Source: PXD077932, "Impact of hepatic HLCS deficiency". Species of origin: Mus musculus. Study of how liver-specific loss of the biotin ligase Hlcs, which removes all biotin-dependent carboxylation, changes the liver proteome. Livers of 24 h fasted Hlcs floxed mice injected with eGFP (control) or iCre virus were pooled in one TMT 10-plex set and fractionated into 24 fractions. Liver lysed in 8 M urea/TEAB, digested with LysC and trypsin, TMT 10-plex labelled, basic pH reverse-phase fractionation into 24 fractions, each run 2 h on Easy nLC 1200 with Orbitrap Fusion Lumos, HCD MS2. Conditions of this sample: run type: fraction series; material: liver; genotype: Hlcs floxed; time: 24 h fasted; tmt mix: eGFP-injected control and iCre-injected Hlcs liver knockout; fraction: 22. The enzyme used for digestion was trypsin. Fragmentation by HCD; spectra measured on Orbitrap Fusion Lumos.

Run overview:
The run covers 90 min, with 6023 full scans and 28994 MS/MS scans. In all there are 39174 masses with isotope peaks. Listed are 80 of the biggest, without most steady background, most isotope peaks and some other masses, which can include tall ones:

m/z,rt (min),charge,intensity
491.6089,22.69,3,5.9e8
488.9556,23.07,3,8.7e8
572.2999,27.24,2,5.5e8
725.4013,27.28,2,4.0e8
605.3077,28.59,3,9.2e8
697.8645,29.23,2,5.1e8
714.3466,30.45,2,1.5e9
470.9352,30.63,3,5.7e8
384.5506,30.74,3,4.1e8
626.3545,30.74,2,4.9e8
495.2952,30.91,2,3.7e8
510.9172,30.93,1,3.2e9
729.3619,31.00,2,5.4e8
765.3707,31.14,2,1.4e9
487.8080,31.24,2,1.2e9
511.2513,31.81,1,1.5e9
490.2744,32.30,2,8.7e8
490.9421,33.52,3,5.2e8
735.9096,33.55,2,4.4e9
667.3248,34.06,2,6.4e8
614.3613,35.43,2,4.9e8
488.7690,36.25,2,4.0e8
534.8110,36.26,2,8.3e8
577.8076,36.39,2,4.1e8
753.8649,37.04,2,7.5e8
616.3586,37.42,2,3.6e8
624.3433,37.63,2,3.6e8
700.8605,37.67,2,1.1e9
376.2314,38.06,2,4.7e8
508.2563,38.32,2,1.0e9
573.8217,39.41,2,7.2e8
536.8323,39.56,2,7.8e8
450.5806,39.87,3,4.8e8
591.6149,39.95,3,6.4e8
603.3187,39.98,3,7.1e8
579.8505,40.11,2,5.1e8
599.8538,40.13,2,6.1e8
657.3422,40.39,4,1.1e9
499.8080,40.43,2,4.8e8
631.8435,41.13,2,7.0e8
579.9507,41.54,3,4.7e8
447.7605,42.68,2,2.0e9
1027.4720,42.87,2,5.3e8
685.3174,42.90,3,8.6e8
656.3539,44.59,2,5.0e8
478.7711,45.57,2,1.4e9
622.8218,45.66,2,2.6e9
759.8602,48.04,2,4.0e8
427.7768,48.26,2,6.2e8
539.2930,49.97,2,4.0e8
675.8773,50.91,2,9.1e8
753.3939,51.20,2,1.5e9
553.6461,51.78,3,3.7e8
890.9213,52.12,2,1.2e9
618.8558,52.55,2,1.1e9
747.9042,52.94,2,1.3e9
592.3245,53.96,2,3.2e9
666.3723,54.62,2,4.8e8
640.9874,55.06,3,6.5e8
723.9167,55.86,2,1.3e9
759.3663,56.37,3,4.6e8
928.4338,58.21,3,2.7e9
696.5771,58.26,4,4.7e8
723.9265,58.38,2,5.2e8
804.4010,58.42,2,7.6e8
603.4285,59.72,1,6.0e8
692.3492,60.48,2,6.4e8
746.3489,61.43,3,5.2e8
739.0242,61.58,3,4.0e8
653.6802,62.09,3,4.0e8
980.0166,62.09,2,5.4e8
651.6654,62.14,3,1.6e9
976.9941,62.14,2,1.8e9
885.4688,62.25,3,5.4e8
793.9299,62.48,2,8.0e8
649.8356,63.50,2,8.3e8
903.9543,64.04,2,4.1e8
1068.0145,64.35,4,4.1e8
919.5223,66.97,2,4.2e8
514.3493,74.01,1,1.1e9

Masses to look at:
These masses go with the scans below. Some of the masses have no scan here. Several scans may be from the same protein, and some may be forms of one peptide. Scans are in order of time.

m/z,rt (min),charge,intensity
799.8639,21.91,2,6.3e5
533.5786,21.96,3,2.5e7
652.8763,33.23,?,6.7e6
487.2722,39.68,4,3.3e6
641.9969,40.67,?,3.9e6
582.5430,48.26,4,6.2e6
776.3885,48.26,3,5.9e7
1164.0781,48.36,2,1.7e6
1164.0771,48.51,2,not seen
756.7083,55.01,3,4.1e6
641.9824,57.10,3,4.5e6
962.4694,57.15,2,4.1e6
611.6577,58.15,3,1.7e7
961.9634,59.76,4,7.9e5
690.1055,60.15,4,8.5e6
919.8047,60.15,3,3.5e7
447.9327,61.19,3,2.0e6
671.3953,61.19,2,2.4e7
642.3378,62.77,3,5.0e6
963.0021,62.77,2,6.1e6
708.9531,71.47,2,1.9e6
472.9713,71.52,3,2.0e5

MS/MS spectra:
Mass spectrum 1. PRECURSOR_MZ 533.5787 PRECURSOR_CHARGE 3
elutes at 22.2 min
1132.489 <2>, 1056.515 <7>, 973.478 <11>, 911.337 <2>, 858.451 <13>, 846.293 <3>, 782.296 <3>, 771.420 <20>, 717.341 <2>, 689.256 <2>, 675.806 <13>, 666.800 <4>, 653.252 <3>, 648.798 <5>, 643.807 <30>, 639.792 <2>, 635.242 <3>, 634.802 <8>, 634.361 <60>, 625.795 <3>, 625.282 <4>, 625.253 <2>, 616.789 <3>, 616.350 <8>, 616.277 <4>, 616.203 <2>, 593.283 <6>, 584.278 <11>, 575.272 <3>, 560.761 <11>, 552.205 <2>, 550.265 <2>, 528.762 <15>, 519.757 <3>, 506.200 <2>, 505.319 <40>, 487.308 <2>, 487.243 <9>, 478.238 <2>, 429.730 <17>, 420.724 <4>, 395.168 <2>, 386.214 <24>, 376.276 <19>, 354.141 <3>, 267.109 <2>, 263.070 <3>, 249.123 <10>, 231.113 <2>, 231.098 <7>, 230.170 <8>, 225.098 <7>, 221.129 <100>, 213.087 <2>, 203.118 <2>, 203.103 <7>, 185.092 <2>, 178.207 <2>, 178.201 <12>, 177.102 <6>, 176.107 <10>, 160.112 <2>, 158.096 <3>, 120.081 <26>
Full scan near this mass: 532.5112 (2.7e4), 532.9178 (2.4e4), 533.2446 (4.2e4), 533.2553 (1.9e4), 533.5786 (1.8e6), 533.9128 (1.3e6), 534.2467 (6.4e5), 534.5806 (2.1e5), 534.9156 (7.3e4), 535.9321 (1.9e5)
Matched peaks:
376.276: y1 +K(+229.16)
505.319: y2 +E
634.361: y3 +E
771.420: y4 +H
386.214: y4++
858.451: y5 +S
429.730: y5++
973.478: y6 +D
487.243: y6++
560.761: y7++ +M(+15.99)
625.282: y8++ +E
675.806: y9++ +T
249.123: b2 +TF
487.308: y2-H2O
616.350: y3-H2O
420.724: y5-H2O++
478.238: y6-H2O++
1056.515: y7-CH4SO
528.762: y7-CH4SO++
593.283: y8-CH4SO++
616.277: y8-H2O++
643.807: y9-CH4SO++
666.800: y9-H2O++
231.113: b2-H2O
221.129: a2
203.103: int TE-CO
213.087: int TE-H2O
225.098: int SH
231.098: int TE
263.070: int M(+15.99)D
267.109: int HE
354.141: int SHE
120.081: imm F
230.170: cleaved tag
Peptide: TFTEM(+15.99)DSHEEK(+229.16) - near certain
Protein: Coatomer subunit delta (Arcn1, Q5XJY5)

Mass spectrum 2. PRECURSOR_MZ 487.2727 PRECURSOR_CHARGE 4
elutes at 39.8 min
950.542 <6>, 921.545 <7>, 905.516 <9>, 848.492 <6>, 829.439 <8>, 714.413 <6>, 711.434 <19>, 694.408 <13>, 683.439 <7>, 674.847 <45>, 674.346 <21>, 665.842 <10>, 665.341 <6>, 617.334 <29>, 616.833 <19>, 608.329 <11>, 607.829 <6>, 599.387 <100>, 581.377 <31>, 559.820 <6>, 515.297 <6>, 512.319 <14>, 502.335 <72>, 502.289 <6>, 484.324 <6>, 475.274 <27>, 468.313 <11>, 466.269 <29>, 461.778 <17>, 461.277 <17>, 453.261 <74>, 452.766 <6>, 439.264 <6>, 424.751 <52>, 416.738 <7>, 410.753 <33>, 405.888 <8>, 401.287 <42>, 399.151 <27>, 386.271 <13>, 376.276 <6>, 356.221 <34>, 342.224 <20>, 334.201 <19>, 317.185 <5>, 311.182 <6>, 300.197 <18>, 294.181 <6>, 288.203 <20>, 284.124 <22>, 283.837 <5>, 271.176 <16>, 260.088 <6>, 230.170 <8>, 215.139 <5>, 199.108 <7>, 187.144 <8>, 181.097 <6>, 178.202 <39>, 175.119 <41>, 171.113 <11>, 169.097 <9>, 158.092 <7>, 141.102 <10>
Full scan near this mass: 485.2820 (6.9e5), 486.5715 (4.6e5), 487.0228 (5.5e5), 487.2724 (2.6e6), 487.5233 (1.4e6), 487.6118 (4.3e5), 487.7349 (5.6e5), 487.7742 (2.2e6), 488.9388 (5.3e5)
Matched peaks:
175.119: y1 +R
288.203: y2 +L
401.287: y3 +L
502.335: y4 +T
599.387: y5 +P
300.197: y5++
714.413: y6 +D
829.439: y7 +D
386.271: b1 +(+229.16)-R
711.434: b4 +VPE
356.221: b4++
848.492: b5 +H
424.751: b5++
475.274: b6++ +T
317.185: b6+++
616.833: b9++ +PAD
674.346: b10++ +D
158.092: y1-NH3
271.176: y2-NH3
484.324: y4-H2O
581.377: y5-H2O
468.313: b2-NH3
694.408: b4-NH3
466.269: b6-H2O++
607.829: b9-H2O++
665.341: b10-H2O++
683.439: a4
141.102: int PA-CO
169.097: int PA
171.113: int TP-CO
181.097: int TP-H2O
187.144: int TL-CO
199.108: int TP
215.139: int TL
284.124: int PAD
399.151: int PADD
230.170: cleaved tag
617.334: b9++ 13C
Peptide: (+229.16)-RVPEHTPADDPTLLR - near certain
Protein: Translation initiation factor eIF2B subunit delta (Eif2b4, Q61749)

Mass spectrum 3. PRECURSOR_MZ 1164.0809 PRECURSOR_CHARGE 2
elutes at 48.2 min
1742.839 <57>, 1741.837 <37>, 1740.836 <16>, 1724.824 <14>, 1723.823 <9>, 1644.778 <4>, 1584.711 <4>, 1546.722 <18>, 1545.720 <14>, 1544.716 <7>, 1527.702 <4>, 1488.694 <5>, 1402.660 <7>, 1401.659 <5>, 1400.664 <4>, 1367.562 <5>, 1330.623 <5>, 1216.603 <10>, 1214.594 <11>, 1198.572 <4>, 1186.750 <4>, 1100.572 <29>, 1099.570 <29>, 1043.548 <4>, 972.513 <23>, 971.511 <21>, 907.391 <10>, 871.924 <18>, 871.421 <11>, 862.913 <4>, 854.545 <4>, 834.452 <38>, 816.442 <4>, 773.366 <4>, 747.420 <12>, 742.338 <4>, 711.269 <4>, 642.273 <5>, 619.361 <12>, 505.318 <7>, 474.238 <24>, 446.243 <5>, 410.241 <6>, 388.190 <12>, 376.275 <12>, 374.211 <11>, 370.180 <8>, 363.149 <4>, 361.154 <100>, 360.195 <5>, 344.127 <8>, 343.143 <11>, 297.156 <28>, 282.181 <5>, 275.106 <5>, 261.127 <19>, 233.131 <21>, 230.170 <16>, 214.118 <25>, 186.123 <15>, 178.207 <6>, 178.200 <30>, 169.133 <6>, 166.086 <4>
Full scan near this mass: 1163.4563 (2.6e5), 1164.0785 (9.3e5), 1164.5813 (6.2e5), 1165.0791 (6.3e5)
Matched peaks:
376.275: y1 +K(+229.16)
505.318: y2 +E
619.361: y3 +N
747.420: y4 +Q
834.452: y5 +S
971.511: y6 +H
1099.570: y8 +GA
1214.594: y9 +D
1400.664: y11 +AD
1544.716: y13 +GS
1740.836: y15 +PV
214.118: b2 +NV
361.154: b3 +M(+15.99)
474.238: b4 +L
816.442: y5-H2O
1723.823: y15-NH3
297.156: b3-CH4SO
343.143: b3-H2O
344.127: b3-NH3
410.241: b4-CH4SO
186.123: a2
446.243: a4
233.131: int M(+15.99)L-CO
261.127: int M(+15.99)L
360.195: int VM(+15.99)L
374.211: int M(+15.99)LL
230.170: cleaved tag
972.513: y6 13C
1100.572: y8 13C
1401.659: y11 13C
1402.660: y11 13C2
1724.824: y15-NH3 13C
Peptide: NVM(+15.99)LLPVGSADDGAHSQNEK(+229.16) - near certain
Protein: Cytosolic non-specific dipeptidase (Cndp2, Q9D1A2)

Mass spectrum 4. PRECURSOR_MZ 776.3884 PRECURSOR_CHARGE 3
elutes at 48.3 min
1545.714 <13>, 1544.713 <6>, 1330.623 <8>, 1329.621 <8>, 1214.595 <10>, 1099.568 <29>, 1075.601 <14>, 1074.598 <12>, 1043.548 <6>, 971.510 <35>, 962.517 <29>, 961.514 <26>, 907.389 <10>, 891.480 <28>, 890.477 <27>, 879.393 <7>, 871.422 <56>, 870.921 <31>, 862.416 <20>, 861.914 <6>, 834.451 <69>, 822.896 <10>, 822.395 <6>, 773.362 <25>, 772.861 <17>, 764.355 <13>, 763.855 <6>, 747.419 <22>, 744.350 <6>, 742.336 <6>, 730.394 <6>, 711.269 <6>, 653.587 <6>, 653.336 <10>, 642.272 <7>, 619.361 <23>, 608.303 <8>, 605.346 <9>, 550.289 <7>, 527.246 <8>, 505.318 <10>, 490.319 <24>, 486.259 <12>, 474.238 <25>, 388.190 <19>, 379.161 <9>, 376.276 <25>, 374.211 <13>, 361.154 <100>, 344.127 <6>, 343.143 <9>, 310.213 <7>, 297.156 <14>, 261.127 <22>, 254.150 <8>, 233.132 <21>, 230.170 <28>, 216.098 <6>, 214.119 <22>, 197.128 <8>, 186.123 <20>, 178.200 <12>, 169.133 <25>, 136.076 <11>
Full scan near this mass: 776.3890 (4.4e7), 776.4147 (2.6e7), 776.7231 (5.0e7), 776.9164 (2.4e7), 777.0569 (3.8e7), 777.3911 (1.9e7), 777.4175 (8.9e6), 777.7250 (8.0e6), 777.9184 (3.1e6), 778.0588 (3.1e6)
Same neutral mass as scan 3, at another charge and at about the same time. The peaks in common include scan 3's y2, y3, y4, y5, y6, y8, y9 and y13.
Matched peaks:
376.276: y1 +K(+229.16)
505.318: y2 +E
619.361: y3 +N
747.419: y4 +Q
374.211: y4++
834.451: y5 +S
971.510: y6 +H
486.259: y6++
1099.568: y8 +GA
550.289: y8++
1214.595: y9 +D
1329.621: y10 +D
744.350: y12++ +SA
1544.713: y13 +G
772.861: y13++
822.395: y14++ +V
870.921: y15++ +P
214.119: b2 +NV
361.154: b3 +M(+15.99)
474.238: b4 +L
730.394: y4-NH3
763.855: y13-H2O++
764.355: y13-NH3++
861.914: y15-H2O++
297.156: b3-CH4SO
343.143: b3-H2O
344.127: b3-NH3
186.123: a2
169.133: int PV-CO
197.128: int PV
216.098: int SQ
233.132: int M(+15.99)L-CO
254.150: int PVG
261.127: int M(+15.99)L
310.213: int LPV
527.246: int PVGSAD
230.170: cleaved tag
773.362: y13++ 13C
822.896: y14++ 13C
871.422: y15++ 13C
1330.623: y10 13C
Peptide: NVM(+15.99)LLPVGSADDGAHSQNEK(+229.16) - near certain
Protein: Cytosolic non-specific dipeptidase (Cndp2, Q9D1A2)

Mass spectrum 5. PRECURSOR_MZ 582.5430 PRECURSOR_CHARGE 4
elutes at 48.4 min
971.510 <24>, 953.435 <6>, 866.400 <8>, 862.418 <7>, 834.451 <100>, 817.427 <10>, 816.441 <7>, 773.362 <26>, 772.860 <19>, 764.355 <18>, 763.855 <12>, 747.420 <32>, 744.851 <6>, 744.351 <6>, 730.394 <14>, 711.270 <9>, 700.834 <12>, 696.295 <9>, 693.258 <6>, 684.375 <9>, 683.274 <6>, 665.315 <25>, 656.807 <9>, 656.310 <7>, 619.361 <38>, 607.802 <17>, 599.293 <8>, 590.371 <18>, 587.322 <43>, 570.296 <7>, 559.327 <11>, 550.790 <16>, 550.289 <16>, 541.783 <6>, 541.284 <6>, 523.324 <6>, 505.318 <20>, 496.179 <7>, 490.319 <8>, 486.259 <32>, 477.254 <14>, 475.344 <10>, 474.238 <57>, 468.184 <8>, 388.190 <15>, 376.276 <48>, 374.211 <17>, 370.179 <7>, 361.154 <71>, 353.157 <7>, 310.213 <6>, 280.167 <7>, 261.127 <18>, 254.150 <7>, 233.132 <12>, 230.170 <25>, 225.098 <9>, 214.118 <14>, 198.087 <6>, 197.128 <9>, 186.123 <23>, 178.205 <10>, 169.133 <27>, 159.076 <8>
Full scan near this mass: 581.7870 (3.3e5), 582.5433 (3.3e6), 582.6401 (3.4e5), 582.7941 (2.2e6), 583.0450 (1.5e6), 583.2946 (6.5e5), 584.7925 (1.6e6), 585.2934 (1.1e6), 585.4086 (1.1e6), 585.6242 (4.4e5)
Same neutral mass as scan 4, at another charge and at about the same time. Recurring here: scan 4's y4, y4++, y5, y6, y6++, y8++, y12++ and y13++.
Matched peaks:
376.276: y1 +K(+229.16)
505.318: y2 +E
619.361: y3 +N
747.420: y4 +Q
374.211: y4++
834.451: y5 +S
971.510: y6 +H
486.259: y6++
550.289: y8++ +GA
607.802: y9++ +D
665.315: y10++ +D
700.834: y11++ +A
744.351: y12++ +S
772.860: y13++ +G
214.118: b2 +NV
361.154: b3 +M(+15.99)
474.238: b4 +L
587.322: b5 +L
684.375: b6 +P
730.394: y4-NH3
816.441: y5-H2O
817.427: y5-NH3
477.254: y6-H2O++
541.284: y8-H2O++
599.293: y9-NH3++
656.310: y10-H2O++
656.807: y10-NH3++
763.855: y13-H2O++
523.324: b5-CH4SO
570.296: b5-NH3
186.123: a2
559.327: a5
159.076: int SA
169.133: int PV-CO
197.128: int PV
225.098: int HS
233.132: int M(+15.99)L-CO
254.150: int PVG
261.127: int M(+15.99)L
310.213: int LPV
353.157: int HSQ
230.170: cleaved tag
541.783: y8-H2O++ 13C
550.790: y8++ 13C
744.851: y12++ 13C
764.355: y13-H2O++ 13C
773.362: y13++ 13C
Peptide: NVM(+15.99)LLPVGSADDGAHSQNEK(+229.16) - near certain
Protein: Cytosolic non-specific dipeptidase (Cndp2, Q9D1A2)

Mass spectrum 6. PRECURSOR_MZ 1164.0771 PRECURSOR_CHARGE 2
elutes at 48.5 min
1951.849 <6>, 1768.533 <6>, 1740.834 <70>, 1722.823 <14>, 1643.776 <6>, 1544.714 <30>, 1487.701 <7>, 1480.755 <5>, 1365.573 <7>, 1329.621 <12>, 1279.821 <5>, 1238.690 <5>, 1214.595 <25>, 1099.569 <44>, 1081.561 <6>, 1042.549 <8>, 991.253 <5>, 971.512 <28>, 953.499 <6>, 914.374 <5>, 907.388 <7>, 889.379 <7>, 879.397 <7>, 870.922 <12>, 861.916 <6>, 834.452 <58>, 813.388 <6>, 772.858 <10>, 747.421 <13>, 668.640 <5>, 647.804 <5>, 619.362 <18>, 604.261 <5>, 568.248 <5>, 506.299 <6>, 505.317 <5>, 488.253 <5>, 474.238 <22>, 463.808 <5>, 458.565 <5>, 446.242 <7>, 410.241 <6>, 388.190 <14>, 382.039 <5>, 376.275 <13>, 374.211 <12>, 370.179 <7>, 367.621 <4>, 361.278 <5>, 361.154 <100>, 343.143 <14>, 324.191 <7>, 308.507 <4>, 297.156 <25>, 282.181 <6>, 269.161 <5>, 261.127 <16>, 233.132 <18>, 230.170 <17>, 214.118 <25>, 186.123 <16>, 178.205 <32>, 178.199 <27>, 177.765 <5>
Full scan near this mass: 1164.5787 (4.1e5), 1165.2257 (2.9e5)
Same neutral mass as scan 5, at another charge and at about the same time. The peaks in common include scan 5's b4, y1, y2, y3, y4, y5, y6 and y13++.
Matched peaks:
376.275: y1 +K(+229.16)
505.317: y2 +E
619.362: y3 +N
747.421: y4 +Q
834.452: y5 +S
971.512: y6 +H
1042.549: y7 +A
1099.569: y8 +G
1214.595: y9 +D
1329.621: y10 +D
1487.701: y12 +SA
1544.714: y13 +G
772.858: y13++
1643.776: y14 +V
1740.834: y15 +P
870.922: y15++
214.118: b2 +NV
361.154: b3 +M(+15.99)
474.238: b4 +L
953.499: y6-H2O
1081.561: y8-H2O
813.388: y14-H2O++
1722.823: y15-H2O
861.916: y15-H2O++
297.156: b3-CH4SO
343.143: b3-H2O
410.241: b4-CH4SO
186.123: a2
446.242: a4
233.132: int M(+15.99)L-CO
261.127: int M(+15.99)L
374.211: int M(+15.99)LL
230.170: cleaved tag
Peptide: NVM(+15.99)LLPVGSADDGAHSQNEK(+229.16) - near certain
Protein: Cytosolic non-specific dipeptidase (Cndp2, Q9D1A2)

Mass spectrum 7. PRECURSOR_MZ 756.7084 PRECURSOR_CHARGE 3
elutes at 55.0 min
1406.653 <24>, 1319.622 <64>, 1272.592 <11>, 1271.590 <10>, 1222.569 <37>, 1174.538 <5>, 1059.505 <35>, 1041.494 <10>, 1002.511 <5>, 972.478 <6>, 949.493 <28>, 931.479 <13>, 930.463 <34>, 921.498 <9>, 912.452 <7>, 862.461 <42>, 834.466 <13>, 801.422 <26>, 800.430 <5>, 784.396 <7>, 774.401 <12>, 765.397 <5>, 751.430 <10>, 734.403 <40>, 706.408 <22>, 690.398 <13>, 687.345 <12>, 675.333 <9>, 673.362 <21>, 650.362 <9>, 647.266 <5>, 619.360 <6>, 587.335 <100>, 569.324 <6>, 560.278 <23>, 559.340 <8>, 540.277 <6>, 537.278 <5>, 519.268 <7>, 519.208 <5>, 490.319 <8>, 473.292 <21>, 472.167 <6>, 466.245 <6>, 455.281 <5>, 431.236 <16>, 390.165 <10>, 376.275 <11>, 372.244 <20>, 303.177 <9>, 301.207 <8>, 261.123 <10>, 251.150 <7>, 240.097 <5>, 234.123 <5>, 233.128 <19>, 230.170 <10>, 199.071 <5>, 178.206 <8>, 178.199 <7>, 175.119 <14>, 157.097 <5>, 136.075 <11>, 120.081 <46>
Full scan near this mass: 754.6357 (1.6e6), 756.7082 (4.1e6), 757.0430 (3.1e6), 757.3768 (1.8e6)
Matched peaks:
175.119: y1 +R
303.177: y2 +Q
431.236: y3 +Q
560.278: y4 +E
673.362: y5 +L
801.422: y6 +Q
930.463: y7 +E
1059.505: y8 +E
1222.569: y9 +Y
1319.622: y10 +P
1406.653: y11 +S
301.207: b1 +(+229.16)-A
372.244: b2 +A
473.292: b3 +T
587.335: b4 +N
734.403: b5 +F
862.461: b6 +Q
949.493: b7 +S
784.396: y6-NH3
912.452: y7-H2O
1041.494: y8-H2O
455.281: b3-H2O
569.324: b4-H2O
931.479: b7-H2O
559.340: a4
706.408: a5
834.466: a6
921.498: a7
233.128: int PY-CO
261.123: int PY
390.165: int PYE
519.208: int PYEE
647.266: int PYEEQ
120.081: imm F
136.075: imm Y
230.170: cleaved tag
Peptide: (+229.16)-AATNFQSPYEEQLEQQR - near certain
Protein: Golgi integral membrane protein 4 (Golim4, Q8BXA1)

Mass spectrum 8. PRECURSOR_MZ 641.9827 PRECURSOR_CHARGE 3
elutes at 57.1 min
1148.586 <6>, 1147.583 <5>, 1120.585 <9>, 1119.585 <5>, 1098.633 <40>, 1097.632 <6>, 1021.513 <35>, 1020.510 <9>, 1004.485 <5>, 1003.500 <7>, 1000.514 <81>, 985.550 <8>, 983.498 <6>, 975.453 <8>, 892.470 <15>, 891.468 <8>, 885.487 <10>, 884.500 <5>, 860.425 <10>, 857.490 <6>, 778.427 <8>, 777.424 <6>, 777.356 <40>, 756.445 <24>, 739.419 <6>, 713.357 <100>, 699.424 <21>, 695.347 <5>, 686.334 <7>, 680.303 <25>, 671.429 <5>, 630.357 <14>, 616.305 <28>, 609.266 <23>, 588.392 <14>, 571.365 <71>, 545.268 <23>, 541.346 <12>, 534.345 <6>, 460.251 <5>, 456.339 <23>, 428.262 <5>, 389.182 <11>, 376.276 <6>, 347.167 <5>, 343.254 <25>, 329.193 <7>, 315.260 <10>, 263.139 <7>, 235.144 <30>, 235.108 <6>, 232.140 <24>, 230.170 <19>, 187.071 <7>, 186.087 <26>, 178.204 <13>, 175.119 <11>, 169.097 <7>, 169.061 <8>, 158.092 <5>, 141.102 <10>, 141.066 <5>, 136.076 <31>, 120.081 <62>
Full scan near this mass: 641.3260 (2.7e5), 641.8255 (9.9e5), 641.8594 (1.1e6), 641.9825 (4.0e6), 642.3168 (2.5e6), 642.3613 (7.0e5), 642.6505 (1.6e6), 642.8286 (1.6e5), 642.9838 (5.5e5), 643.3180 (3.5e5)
Matched peaks:
175.119: y1 +R
609.266: y5
680.303: y6 +A
777.356: y7 +P
389.182: y7++
343.254: b1 +(+229.16)-I
456.339: b2 +L
571.365: b3 +D
699.424: b4 +Q
756.445: b5 +G
885.487: b6 +E
1000.514: b7 +D
1147.583: b8 +F
158.092: y1-NH3
329.193: y3-CH4SO
545.268: y5-CH4SO
616.305: y6-CH4SO
713.357: y7-CH4SO
860.425: y8-CH4SO
975.453: y9-CH4SO
739.419: b5-NH3
315.260: a1
671.429: a4
857.490: a6
1119.585: a8
141.102: int PA-CO
169.061: int GE-H2O
169.097: int PA
186.087: int QG
187.071: int GE
120.081: imm F
230.170: cleaved tag
1148.586: b8 13C
Peptide: (+229.16)-ILDQGEDFPASEM(+15.99)AR - near certain
Protein: Endoplasmic reticulum resident protein 29 (Erp29, P57759)

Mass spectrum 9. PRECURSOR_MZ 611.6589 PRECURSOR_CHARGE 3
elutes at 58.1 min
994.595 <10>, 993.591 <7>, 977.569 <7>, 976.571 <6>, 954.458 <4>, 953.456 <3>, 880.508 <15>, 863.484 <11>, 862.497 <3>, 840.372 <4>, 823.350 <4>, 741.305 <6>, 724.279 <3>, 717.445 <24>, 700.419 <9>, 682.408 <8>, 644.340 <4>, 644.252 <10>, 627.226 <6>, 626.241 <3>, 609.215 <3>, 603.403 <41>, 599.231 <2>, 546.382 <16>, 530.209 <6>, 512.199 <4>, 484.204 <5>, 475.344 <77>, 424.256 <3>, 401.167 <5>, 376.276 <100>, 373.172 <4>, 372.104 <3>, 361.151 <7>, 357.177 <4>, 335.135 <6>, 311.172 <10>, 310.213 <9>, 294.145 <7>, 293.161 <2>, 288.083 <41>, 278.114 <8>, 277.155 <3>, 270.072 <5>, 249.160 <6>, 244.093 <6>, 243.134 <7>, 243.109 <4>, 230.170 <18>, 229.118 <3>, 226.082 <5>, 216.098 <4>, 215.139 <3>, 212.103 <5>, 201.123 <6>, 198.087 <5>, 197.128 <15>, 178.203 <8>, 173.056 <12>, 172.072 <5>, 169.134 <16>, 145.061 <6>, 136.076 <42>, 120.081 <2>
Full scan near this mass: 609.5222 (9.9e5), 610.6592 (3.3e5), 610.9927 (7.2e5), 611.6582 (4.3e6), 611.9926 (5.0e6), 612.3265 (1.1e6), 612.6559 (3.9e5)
Matched peaks:
376.276: y1 +K(+229.16)
475.344: y2 +V
546.382: y3 +A
603.403: y4 +G
717.445: y5 +N
880.508: y6 +Y
993.591: y7 +L
173.056: b2 +DG
288.083: b3 +D
401.167: b4 +L
530.209: b5 +E
644.252: b6 +N
741.305: b7 +P
840.372: b8 +V
953.456: b9 +L
700.419: y5-NH3
863.484: y6-NH3
976.571: y7-NH3
270.072: b3-H2O
512.199: b5-H2O
626.241: b6-H2O
627.226: b6-NH3
724.279: b7-NH3
823.350: b8-NH3
145.061: a2
373.172: a4
169.134: int PV-CO
172.072: int NG
197.128: int PV
201.123: int DL-CO
212.103: int NP
215.139: int LE-CO
216.098: int EN-CO
226.082: int EN-H2O
229.118: int DL
243.109: int NGA
243.134: int LE
244.093: int EN
249.160: int LY-CO
277.155: int LY
278.114: int YN
310.213: int PVL
311.172: int NPV
335.135: int YNG
357.177: int LEN
424.256: int NPVL
644.340: int PVLYNG
136.076: imm Y
230.170: cleaved tag
977.569: y7-NH3 13C
Peptide: DGDLENPVLYNGAVK(+229.16) - near certain
Protein: Endoplasmic reticulum resident protein 29 (Erp29, P57759)

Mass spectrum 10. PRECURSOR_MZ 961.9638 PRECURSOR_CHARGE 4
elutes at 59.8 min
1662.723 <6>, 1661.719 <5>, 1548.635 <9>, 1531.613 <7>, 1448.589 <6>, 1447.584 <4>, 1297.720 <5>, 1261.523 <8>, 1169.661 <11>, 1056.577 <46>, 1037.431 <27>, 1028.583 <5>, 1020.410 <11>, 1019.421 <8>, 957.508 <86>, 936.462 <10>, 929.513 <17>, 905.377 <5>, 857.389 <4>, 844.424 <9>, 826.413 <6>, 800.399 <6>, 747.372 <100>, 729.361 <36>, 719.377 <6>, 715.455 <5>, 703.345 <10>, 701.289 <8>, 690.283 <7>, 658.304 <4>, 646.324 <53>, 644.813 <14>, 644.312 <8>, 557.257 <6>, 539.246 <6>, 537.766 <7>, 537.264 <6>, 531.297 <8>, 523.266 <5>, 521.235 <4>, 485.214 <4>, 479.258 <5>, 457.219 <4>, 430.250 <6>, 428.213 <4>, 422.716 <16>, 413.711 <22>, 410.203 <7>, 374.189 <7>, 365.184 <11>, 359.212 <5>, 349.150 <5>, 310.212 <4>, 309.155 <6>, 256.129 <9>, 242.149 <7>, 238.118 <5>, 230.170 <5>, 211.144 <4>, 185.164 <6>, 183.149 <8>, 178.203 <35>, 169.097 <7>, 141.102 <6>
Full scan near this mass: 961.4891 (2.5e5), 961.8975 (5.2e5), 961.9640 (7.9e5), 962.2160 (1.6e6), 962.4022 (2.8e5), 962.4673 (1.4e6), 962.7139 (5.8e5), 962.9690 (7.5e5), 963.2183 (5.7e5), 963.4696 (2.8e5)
Matched peaks:
690.283: y6
1037.431: y9 +PSY
1261.523: y11 +SH
1447.584: y13 +AD
1548.635: y14 +T
1661.719: y15 +L
359.212: b1 +(+229.16)-E
430.250: b2 +A
531.297: b3 +T
646.324: b4 +D
747.372: b5 +T
844.424: b6 +P
957.508: b7 +I
1056.577: b8 +V
1169.661: b9 +I
1297.720: b10 +Q
1019.421: y9-H2O
1020.410: y9-NH3
1531.613: y14-NH3
729.361: b5-H2O
826.413: b6-H2O
719.377: a5
929.513: a7
1028.583: a8
141.102: int PA-CO
169.097: int PA
183.149: int PI-CO
211.144: int PI
238.118: int PAS-H2O
242.149: int IQ
256.129: int PAS
310.212: int PIV
428.213: int PASAT
485.214: int HPSY
557.257: int PASATE
701.289: int PSYHTD
230.170: cleaved tag
1448.589: y13 13C
1662.723: y15 13C
Peptide: (+229.16)-EATDTPIVIQPASATETTQLTADSHPSYHTDGFN - very likely
Protein: DnaJ homolog subfamily C member 5 (Dnajc5, P60904)

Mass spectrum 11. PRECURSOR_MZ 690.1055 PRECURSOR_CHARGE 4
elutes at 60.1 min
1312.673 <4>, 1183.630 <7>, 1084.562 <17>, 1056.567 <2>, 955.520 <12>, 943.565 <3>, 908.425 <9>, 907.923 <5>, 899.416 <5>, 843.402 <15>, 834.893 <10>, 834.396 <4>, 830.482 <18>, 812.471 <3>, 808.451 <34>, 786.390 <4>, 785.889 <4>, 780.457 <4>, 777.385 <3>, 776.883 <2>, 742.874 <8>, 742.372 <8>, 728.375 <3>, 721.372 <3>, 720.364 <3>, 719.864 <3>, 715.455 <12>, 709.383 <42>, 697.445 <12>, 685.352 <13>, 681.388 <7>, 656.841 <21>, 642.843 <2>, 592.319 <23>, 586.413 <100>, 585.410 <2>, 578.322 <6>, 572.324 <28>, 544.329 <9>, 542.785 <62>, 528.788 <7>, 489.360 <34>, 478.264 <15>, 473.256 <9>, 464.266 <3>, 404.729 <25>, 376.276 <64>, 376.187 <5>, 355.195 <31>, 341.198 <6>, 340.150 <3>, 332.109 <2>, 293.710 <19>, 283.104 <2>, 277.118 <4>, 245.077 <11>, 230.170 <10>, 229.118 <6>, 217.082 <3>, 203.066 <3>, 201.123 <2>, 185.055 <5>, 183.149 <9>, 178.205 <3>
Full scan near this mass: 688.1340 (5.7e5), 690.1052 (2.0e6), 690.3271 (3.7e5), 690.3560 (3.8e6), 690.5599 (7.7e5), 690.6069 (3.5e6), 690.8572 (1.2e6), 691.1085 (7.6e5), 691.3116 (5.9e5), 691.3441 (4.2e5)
Matched peaks:
376.276: y1 +K(+229.16)
489.360: y2 +I
586.413: y3 +P
293.710: y3++
715.455: y4 +E
830.482: y5 +D
943.565: y6 +L
473.256: b2 +(+229.16)-EN
572.324: b3 +V
709.383: b4 +H
355.195: b4++
808.451: b5 +V
404.729: b5++
955.520: b6 +F
478.264: b6++
1084.562: b7 +E
542.785: b7++
1183.630: b8 +V
592.319: b8++
1312.673: b9 +E
656.841: b9++
685.352: b10++ +G
742.372: b11++ +N
785.889: b12++ +S
843.402: b13++ +D
907.923: b14++ +E
697.445: y4-H2O
812.471: y5-H2O
776.883: b12-H2O++
834.396: b13-H2O++
834.893: b13-NH3++
899.416: b14-NH3++
544.329: a3
681.388: a4
780.457: a5
1056.567: a7
185.055: int SD-H2O
201.123: int EV-CO
203.066: int SD
217.082: int DE-CO
229.118: int EV
245.077: int DE
277.118: int FE
332.109: int SDE
376.187: int VFE
230.170: cleaved tag
742.874: b11++ 13C
777.385: b12-H2O++ 13C
786.390: b12++ 13C
908.425: b14++ 13C
Peptide: (+229.16)-ENVHVFEVEGNSDELDEPIK(+229.16) - near certain
Protein: Threonine synthase-like 2 (Thnsl2, Q80W22)

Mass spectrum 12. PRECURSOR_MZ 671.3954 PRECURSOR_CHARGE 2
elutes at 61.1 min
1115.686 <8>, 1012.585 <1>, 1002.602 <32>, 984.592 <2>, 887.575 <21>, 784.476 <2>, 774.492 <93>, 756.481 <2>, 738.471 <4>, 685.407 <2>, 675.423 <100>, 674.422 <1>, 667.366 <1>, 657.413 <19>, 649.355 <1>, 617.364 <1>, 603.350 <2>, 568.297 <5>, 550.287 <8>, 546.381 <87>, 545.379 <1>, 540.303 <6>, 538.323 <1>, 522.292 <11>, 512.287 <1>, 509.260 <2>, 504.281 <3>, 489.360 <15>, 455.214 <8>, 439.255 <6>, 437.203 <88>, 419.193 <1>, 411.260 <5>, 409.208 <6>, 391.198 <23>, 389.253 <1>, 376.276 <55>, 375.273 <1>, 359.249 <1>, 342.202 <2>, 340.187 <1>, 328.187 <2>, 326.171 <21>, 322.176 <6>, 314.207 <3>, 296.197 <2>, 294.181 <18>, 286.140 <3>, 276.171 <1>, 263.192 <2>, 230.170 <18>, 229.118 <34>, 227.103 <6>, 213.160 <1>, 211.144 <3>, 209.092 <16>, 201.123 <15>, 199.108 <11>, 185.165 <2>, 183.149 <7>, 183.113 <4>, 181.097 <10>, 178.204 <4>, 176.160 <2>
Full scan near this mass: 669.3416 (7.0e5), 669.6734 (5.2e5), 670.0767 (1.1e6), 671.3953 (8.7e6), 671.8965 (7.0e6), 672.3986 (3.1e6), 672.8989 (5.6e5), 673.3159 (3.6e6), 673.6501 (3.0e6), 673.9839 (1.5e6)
Matched peaks:
376.276: y1 +K(+229.16)
489.360: y2 +I
546.381: y3 +G
675.423: y4 +E
774.492: y5 +V
887.575: y6 +I
1002.602: y7 +D
1115.686: y8 +I
227.103: b2 +EP
340.187: b3 +I
455.214: b4 +D
568.297: b5 +I
667.366: b6 +V
359.249: y1-NH3
657.413: y4-H2O
756.481: y5-H2O
984.592: y7-H2O
209.092: b2-H2O
322.176: b3-H2O
437.203: b4-H2O
550.287: b5-H2O
649.355: b6-H2O
199.108: a2
540.303: a5
183.149: int PI-CO
185.165: int IV-CO
201.123: int ID-CO
211.144: int PI
213.160: int IV
229.118: int ID
286.140: int VEG
326.171: int PID
328.187: int DIV
342.202: int IDI
439.255: int PIDI
538.323: int PIDIV
230.170: cleaved tag
Peptide: EPIDIVEGIK(+229.16) - near certain
Protein: Succinate--CoA ligase [ADP-forming] subunit beta, mitochondrial (Sucla2, Q9Z2I9)

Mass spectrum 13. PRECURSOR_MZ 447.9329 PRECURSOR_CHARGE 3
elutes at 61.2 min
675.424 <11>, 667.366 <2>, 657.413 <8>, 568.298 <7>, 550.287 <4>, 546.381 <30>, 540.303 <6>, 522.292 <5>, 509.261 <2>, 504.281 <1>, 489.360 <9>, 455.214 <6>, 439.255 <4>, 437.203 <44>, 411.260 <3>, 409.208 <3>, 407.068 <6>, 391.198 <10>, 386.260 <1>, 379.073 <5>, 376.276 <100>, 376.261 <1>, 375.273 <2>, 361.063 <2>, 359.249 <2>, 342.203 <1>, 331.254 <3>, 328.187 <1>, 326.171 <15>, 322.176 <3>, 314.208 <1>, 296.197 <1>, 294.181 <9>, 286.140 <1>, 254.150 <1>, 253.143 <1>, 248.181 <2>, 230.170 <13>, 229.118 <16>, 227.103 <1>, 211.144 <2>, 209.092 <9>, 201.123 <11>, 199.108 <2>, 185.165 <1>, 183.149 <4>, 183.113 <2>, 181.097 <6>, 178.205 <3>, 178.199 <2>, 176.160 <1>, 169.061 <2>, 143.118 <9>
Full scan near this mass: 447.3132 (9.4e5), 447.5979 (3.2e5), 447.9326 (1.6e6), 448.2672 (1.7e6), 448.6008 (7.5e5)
Same neutral mass as scan 12, at another charge and at about the same time. Shared peaks include that scan's b2, b4, b5, b6, y1, y2, y3 and y4.
Matched peaks:
376.276: y1 +K(+229.16)
489.360: y2 +I
546.381: y3 +G
675.424: y4 +E
227.103: b2 +EP
455.214: b4 +ID
568.298: b5 +I
667.366: b6 +V
359.249: y1-NH3
657.413: y4-H2O
209.092: b2-H2O
322.176: b3-H2O
437.203: b4-H2O
550.287: b5-H2O
199.108: a2
540.303: a5
183.149: int PI-CO
201.123: int ID-CO
211.144: int PI
229.118: int ID
286.140: int VEG
326.171: int PID
328.187: int DIV
342.203: int IDI
439.255: int PIDI
230.170: cleaved tag
Peptide: EPIDIVEGIK(+229.16) - near certain
Protein: Succinate--CoA ligase [ADP-forming] subunit beta, mitochondrial (Sucla2, Q9Z2I9)

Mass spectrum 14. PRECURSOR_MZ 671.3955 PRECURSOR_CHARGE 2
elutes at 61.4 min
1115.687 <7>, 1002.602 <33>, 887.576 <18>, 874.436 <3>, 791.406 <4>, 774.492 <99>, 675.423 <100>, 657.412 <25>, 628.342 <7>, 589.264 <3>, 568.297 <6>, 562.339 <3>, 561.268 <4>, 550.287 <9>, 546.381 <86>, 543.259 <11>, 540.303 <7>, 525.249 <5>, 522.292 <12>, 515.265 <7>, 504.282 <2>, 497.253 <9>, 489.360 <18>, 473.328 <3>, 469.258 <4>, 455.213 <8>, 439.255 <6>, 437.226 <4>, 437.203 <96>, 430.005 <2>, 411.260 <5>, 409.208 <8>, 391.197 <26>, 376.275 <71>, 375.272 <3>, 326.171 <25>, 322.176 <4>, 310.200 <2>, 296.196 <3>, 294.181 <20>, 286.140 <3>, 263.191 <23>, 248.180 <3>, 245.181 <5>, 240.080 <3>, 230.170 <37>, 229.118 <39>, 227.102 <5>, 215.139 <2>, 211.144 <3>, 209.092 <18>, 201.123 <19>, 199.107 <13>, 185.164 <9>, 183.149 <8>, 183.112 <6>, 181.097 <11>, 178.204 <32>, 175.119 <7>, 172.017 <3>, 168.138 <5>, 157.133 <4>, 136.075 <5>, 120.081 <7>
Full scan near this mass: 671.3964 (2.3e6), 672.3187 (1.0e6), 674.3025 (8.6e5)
Same precursor as scan 12 and at about the same time. Shared peaks include scan 12's y1, y2, y3, y4, y5, y6, y7 and y8.
Matched peaks:
376.275: y1 +K(+229.16)
489.360: y2 +I
546.381: y3 +G
675.423: y4 +E
774.492: y5 +V
887.576: y6 +I
1002.602: y7 +D
1115.687: y8 +I
227.102: b2 +EP
455.213: b4 +ID
568.297: b5 +I
657.412: y4-H2O
209.092: b2-H2O
322.176: b3-H2O
437.203: b4-H2O
550.287: b5-H2O
199.107: a2
540.303: a5
183.149: int PI-CO
201.123: int ID-CO
211.144: int PI
229.118: int ID
286.140: int VEG
326.171: int PID
439.255: int PIDI
230.170: cleaved tag
Peptide: EPIDIVEGIK(+229.16) - near certain
Protein: Succinate--CoA ligase [ADP-forming] subunit beta, mitochondrial (Sucla2, Q9Z2I9)

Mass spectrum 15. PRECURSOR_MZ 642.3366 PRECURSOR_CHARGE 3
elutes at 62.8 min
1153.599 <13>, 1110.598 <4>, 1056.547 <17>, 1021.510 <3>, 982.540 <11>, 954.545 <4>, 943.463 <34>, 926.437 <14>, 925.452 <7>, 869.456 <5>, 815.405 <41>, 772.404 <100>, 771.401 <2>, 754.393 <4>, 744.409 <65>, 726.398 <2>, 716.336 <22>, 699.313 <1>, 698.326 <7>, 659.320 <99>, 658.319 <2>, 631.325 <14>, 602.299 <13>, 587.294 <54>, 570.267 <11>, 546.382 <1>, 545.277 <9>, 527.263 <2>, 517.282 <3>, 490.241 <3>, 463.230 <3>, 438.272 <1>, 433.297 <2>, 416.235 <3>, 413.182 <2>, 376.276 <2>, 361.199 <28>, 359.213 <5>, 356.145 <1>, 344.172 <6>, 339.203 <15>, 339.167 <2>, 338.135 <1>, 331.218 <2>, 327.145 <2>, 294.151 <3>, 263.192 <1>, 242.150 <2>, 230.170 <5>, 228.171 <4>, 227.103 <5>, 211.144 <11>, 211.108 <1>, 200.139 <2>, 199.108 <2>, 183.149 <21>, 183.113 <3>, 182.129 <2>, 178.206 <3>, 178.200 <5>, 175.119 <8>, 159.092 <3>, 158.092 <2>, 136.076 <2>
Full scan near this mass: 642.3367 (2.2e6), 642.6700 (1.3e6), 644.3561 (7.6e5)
Matched peaks:
175.119: y1 +R
361.199: y2 +W
490.241: y3 +E
587.294: y4 +P
294.151: y4++
716.336: y5 +E
815.405: y6 +V
943.463: y7 +Q
1056.547: y8 +L
1153.599: y9 +P
359.213: b1 +(+229.16)-E
416.235: b2 +G
545.277: b3 +E
602.299: b4 +G
659.320: b5 +G
772.404: b6 +L
869.456: b7 +P
982.540: b8 +L
1110.598: b9 +Q
158.092: y1-NH3
344.172: y2-NH3
570.267: y4-NH3
698.326: y5-H2O
699.313: y5-NH3
925.452: y7-H2O
926.437: y7-NH3
463.230: y7-H2O++
527.263: b3-H2O
754.393: b6-H2O
331.218: a1
517.282: a3
631.325: a5
744.409: a6
954.545: a8
183.149: int LP-CO
199.108: int EP-CO
211.144: int LP
227.103: int EP
242.150: int LQ
338.135: int EPE-H2O
339.203: int PLQ
356.145: int EPE
413.182: int PEW
438.272: int PLQV
159.092: imm W
230.170: cleaved tag
Peptide: (+229.16)-EGEGGLPLQVEPEWR - near certain
Protein: Putative helicase MOV-10 (Mov10, P23249)

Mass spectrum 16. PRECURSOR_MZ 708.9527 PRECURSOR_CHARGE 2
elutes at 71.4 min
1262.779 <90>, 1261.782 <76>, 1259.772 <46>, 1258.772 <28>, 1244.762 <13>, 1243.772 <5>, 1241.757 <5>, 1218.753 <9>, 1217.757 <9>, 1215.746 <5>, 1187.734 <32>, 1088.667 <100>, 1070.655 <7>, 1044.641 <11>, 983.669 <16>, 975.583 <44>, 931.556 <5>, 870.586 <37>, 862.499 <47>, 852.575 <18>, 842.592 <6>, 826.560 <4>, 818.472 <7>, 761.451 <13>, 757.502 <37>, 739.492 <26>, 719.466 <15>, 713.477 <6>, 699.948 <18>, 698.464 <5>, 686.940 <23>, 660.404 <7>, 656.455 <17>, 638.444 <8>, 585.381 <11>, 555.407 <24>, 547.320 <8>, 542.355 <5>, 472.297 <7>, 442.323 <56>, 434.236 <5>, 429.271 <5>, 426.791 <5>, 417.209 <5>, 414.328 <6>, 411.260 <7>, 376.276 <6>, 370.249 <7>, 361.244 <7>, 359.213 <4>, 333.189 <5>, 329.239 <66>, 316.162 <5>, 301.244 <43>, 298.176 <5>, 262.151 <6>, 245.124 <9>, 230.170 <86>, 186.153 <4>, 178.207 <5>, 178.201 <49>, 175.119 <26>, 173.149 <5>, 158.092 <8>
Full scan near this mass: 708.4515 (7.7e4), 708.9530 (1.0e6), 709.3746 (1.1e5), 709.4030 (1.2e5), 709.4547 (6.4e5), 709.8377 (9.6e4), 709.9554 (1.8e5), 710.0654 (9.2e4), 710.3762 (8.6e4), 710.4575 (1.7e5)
Matched peaks:
175.119: y1 +R
262.151: y2 +S
333.189: y3 +A
434.236: y4 +T
547.320: y5 +I
660.404: y6 +L
761.451: y7 +T
862.499: y8 +T
975.583: y9 +I
1088.667: y10 +L
329.239: b1 +(+229.16)-V
442.323: b2 +L
555.407: b3 +I
656.455: b4 +T
757.502: b5 +T
870.586: b6 +L
983.669: b7 +I
158.092: y1-NH3
245.124: y2-NH3
316.162: y3-NH3
417.209: y4-NH3
1070.655: y10-H2O
638.444: b4-H2O
739.492: b5-H2O
852.575: b6-H2O
301.244: a1
414.328: a2
842.592: a6
699.948: precursor-H2O++
429.271: int LITT
230.170: cleaved tag
Peptide: (+229.16)-VLITTLITASR - near certain
Protein: Putative helicase MOV-10 (Mov10, P23249)

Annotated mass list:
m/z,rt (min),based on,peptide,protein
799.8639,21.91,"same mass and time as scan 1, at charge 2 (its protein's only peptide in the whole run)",TFTEM(+15.99)DSHEEK(+229.16),Arcn1 (rests on one peptide)
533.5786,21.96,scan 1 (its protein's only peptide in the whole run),TFTEM(+15.99)DSHEEK(+229.16),Arcn1 (rests on one peptide)
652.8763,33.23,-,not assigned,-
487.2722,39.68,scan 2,(+229.16)-RVPEHTPADDPTLLR,Eif2b4
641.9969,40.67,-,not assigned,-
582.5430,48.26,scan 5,NVM(+15.99)LLPVGSADDGAHSQNEK(+229.16),Cndp2
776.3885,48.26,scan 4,NVM(+15.99)LLPVGSADDGAHSQNEK(+229.16),Cndp2
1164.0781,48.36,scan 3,NVM(+15.99)LLPVGSADDGAHSQNEK(+229.16),Cndp2
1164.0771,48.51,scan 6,NVM(+15.99)LLPVGSADDGAHSQNEK(+229.16),Cndp2
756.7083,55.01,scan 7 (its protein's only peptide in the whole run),(+229.16)-AATNFQSPYEEQLEQQR,Golim4 (rests on one peptide)
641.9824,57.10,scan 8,(+229.16)-ILDQGEDFPASEM(+15.99)AR,Erp29
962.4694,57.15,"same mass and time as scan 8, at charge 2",(+229.16)-ILDQGEDFPASEM(+15.99)AR,Erp29
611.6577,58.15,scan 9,DGDLENPVLYNGAVK(+229.16),Erp29
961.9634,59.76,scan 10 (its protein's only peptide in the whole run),(+229.16)-EATDTPIVIQPASATETTQLTADSHPSYHTDGFN,Dnajc5 (rests on one peptide)
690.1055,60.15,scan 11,(+229.16)-ENVHVFEVEGNSDELDEPIK(+229.16),Thnsl2
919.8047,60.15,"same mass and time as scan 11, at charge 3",(+229.16)-ENVHVFEVEGNSDELDEPIK(+229.16),Thnsl2
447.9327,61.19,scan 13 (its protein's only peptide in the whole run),EPIDIVEGIK(+229.16),Sucla2 (rests on one peptide)
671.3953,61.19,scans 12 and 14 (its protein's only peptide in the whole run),EPIDIVEGIK(+229.16),Sucla2 (rests on one peptide)
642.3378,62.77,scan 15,(+229.16)-EGEGGLPLQVEPEWR,Mov10
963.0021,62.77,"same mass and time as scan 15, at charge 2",(+229.16)-EGEGGLPLQVEPEWR,Mov10
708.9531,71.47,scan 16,(+229.16)-VLITTLITASR,Mov10
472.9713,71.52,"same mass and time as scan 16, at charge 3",(+229.16)-VLITTLITASR,Mov10

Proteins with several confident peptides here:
- Scans 8 and 9: 2 peptides of Endoplasmic reticulum resident protein 29 (Erp29, P57759). These scans cover residues 125-139 and 211-225 of its 262 residues.
- Scans 15 and 16: 2 peptides of Putative helicase MOV-10 (Mov10, P23249). These scans cover residues 619-629 and 987-1001 of its 1004 residues.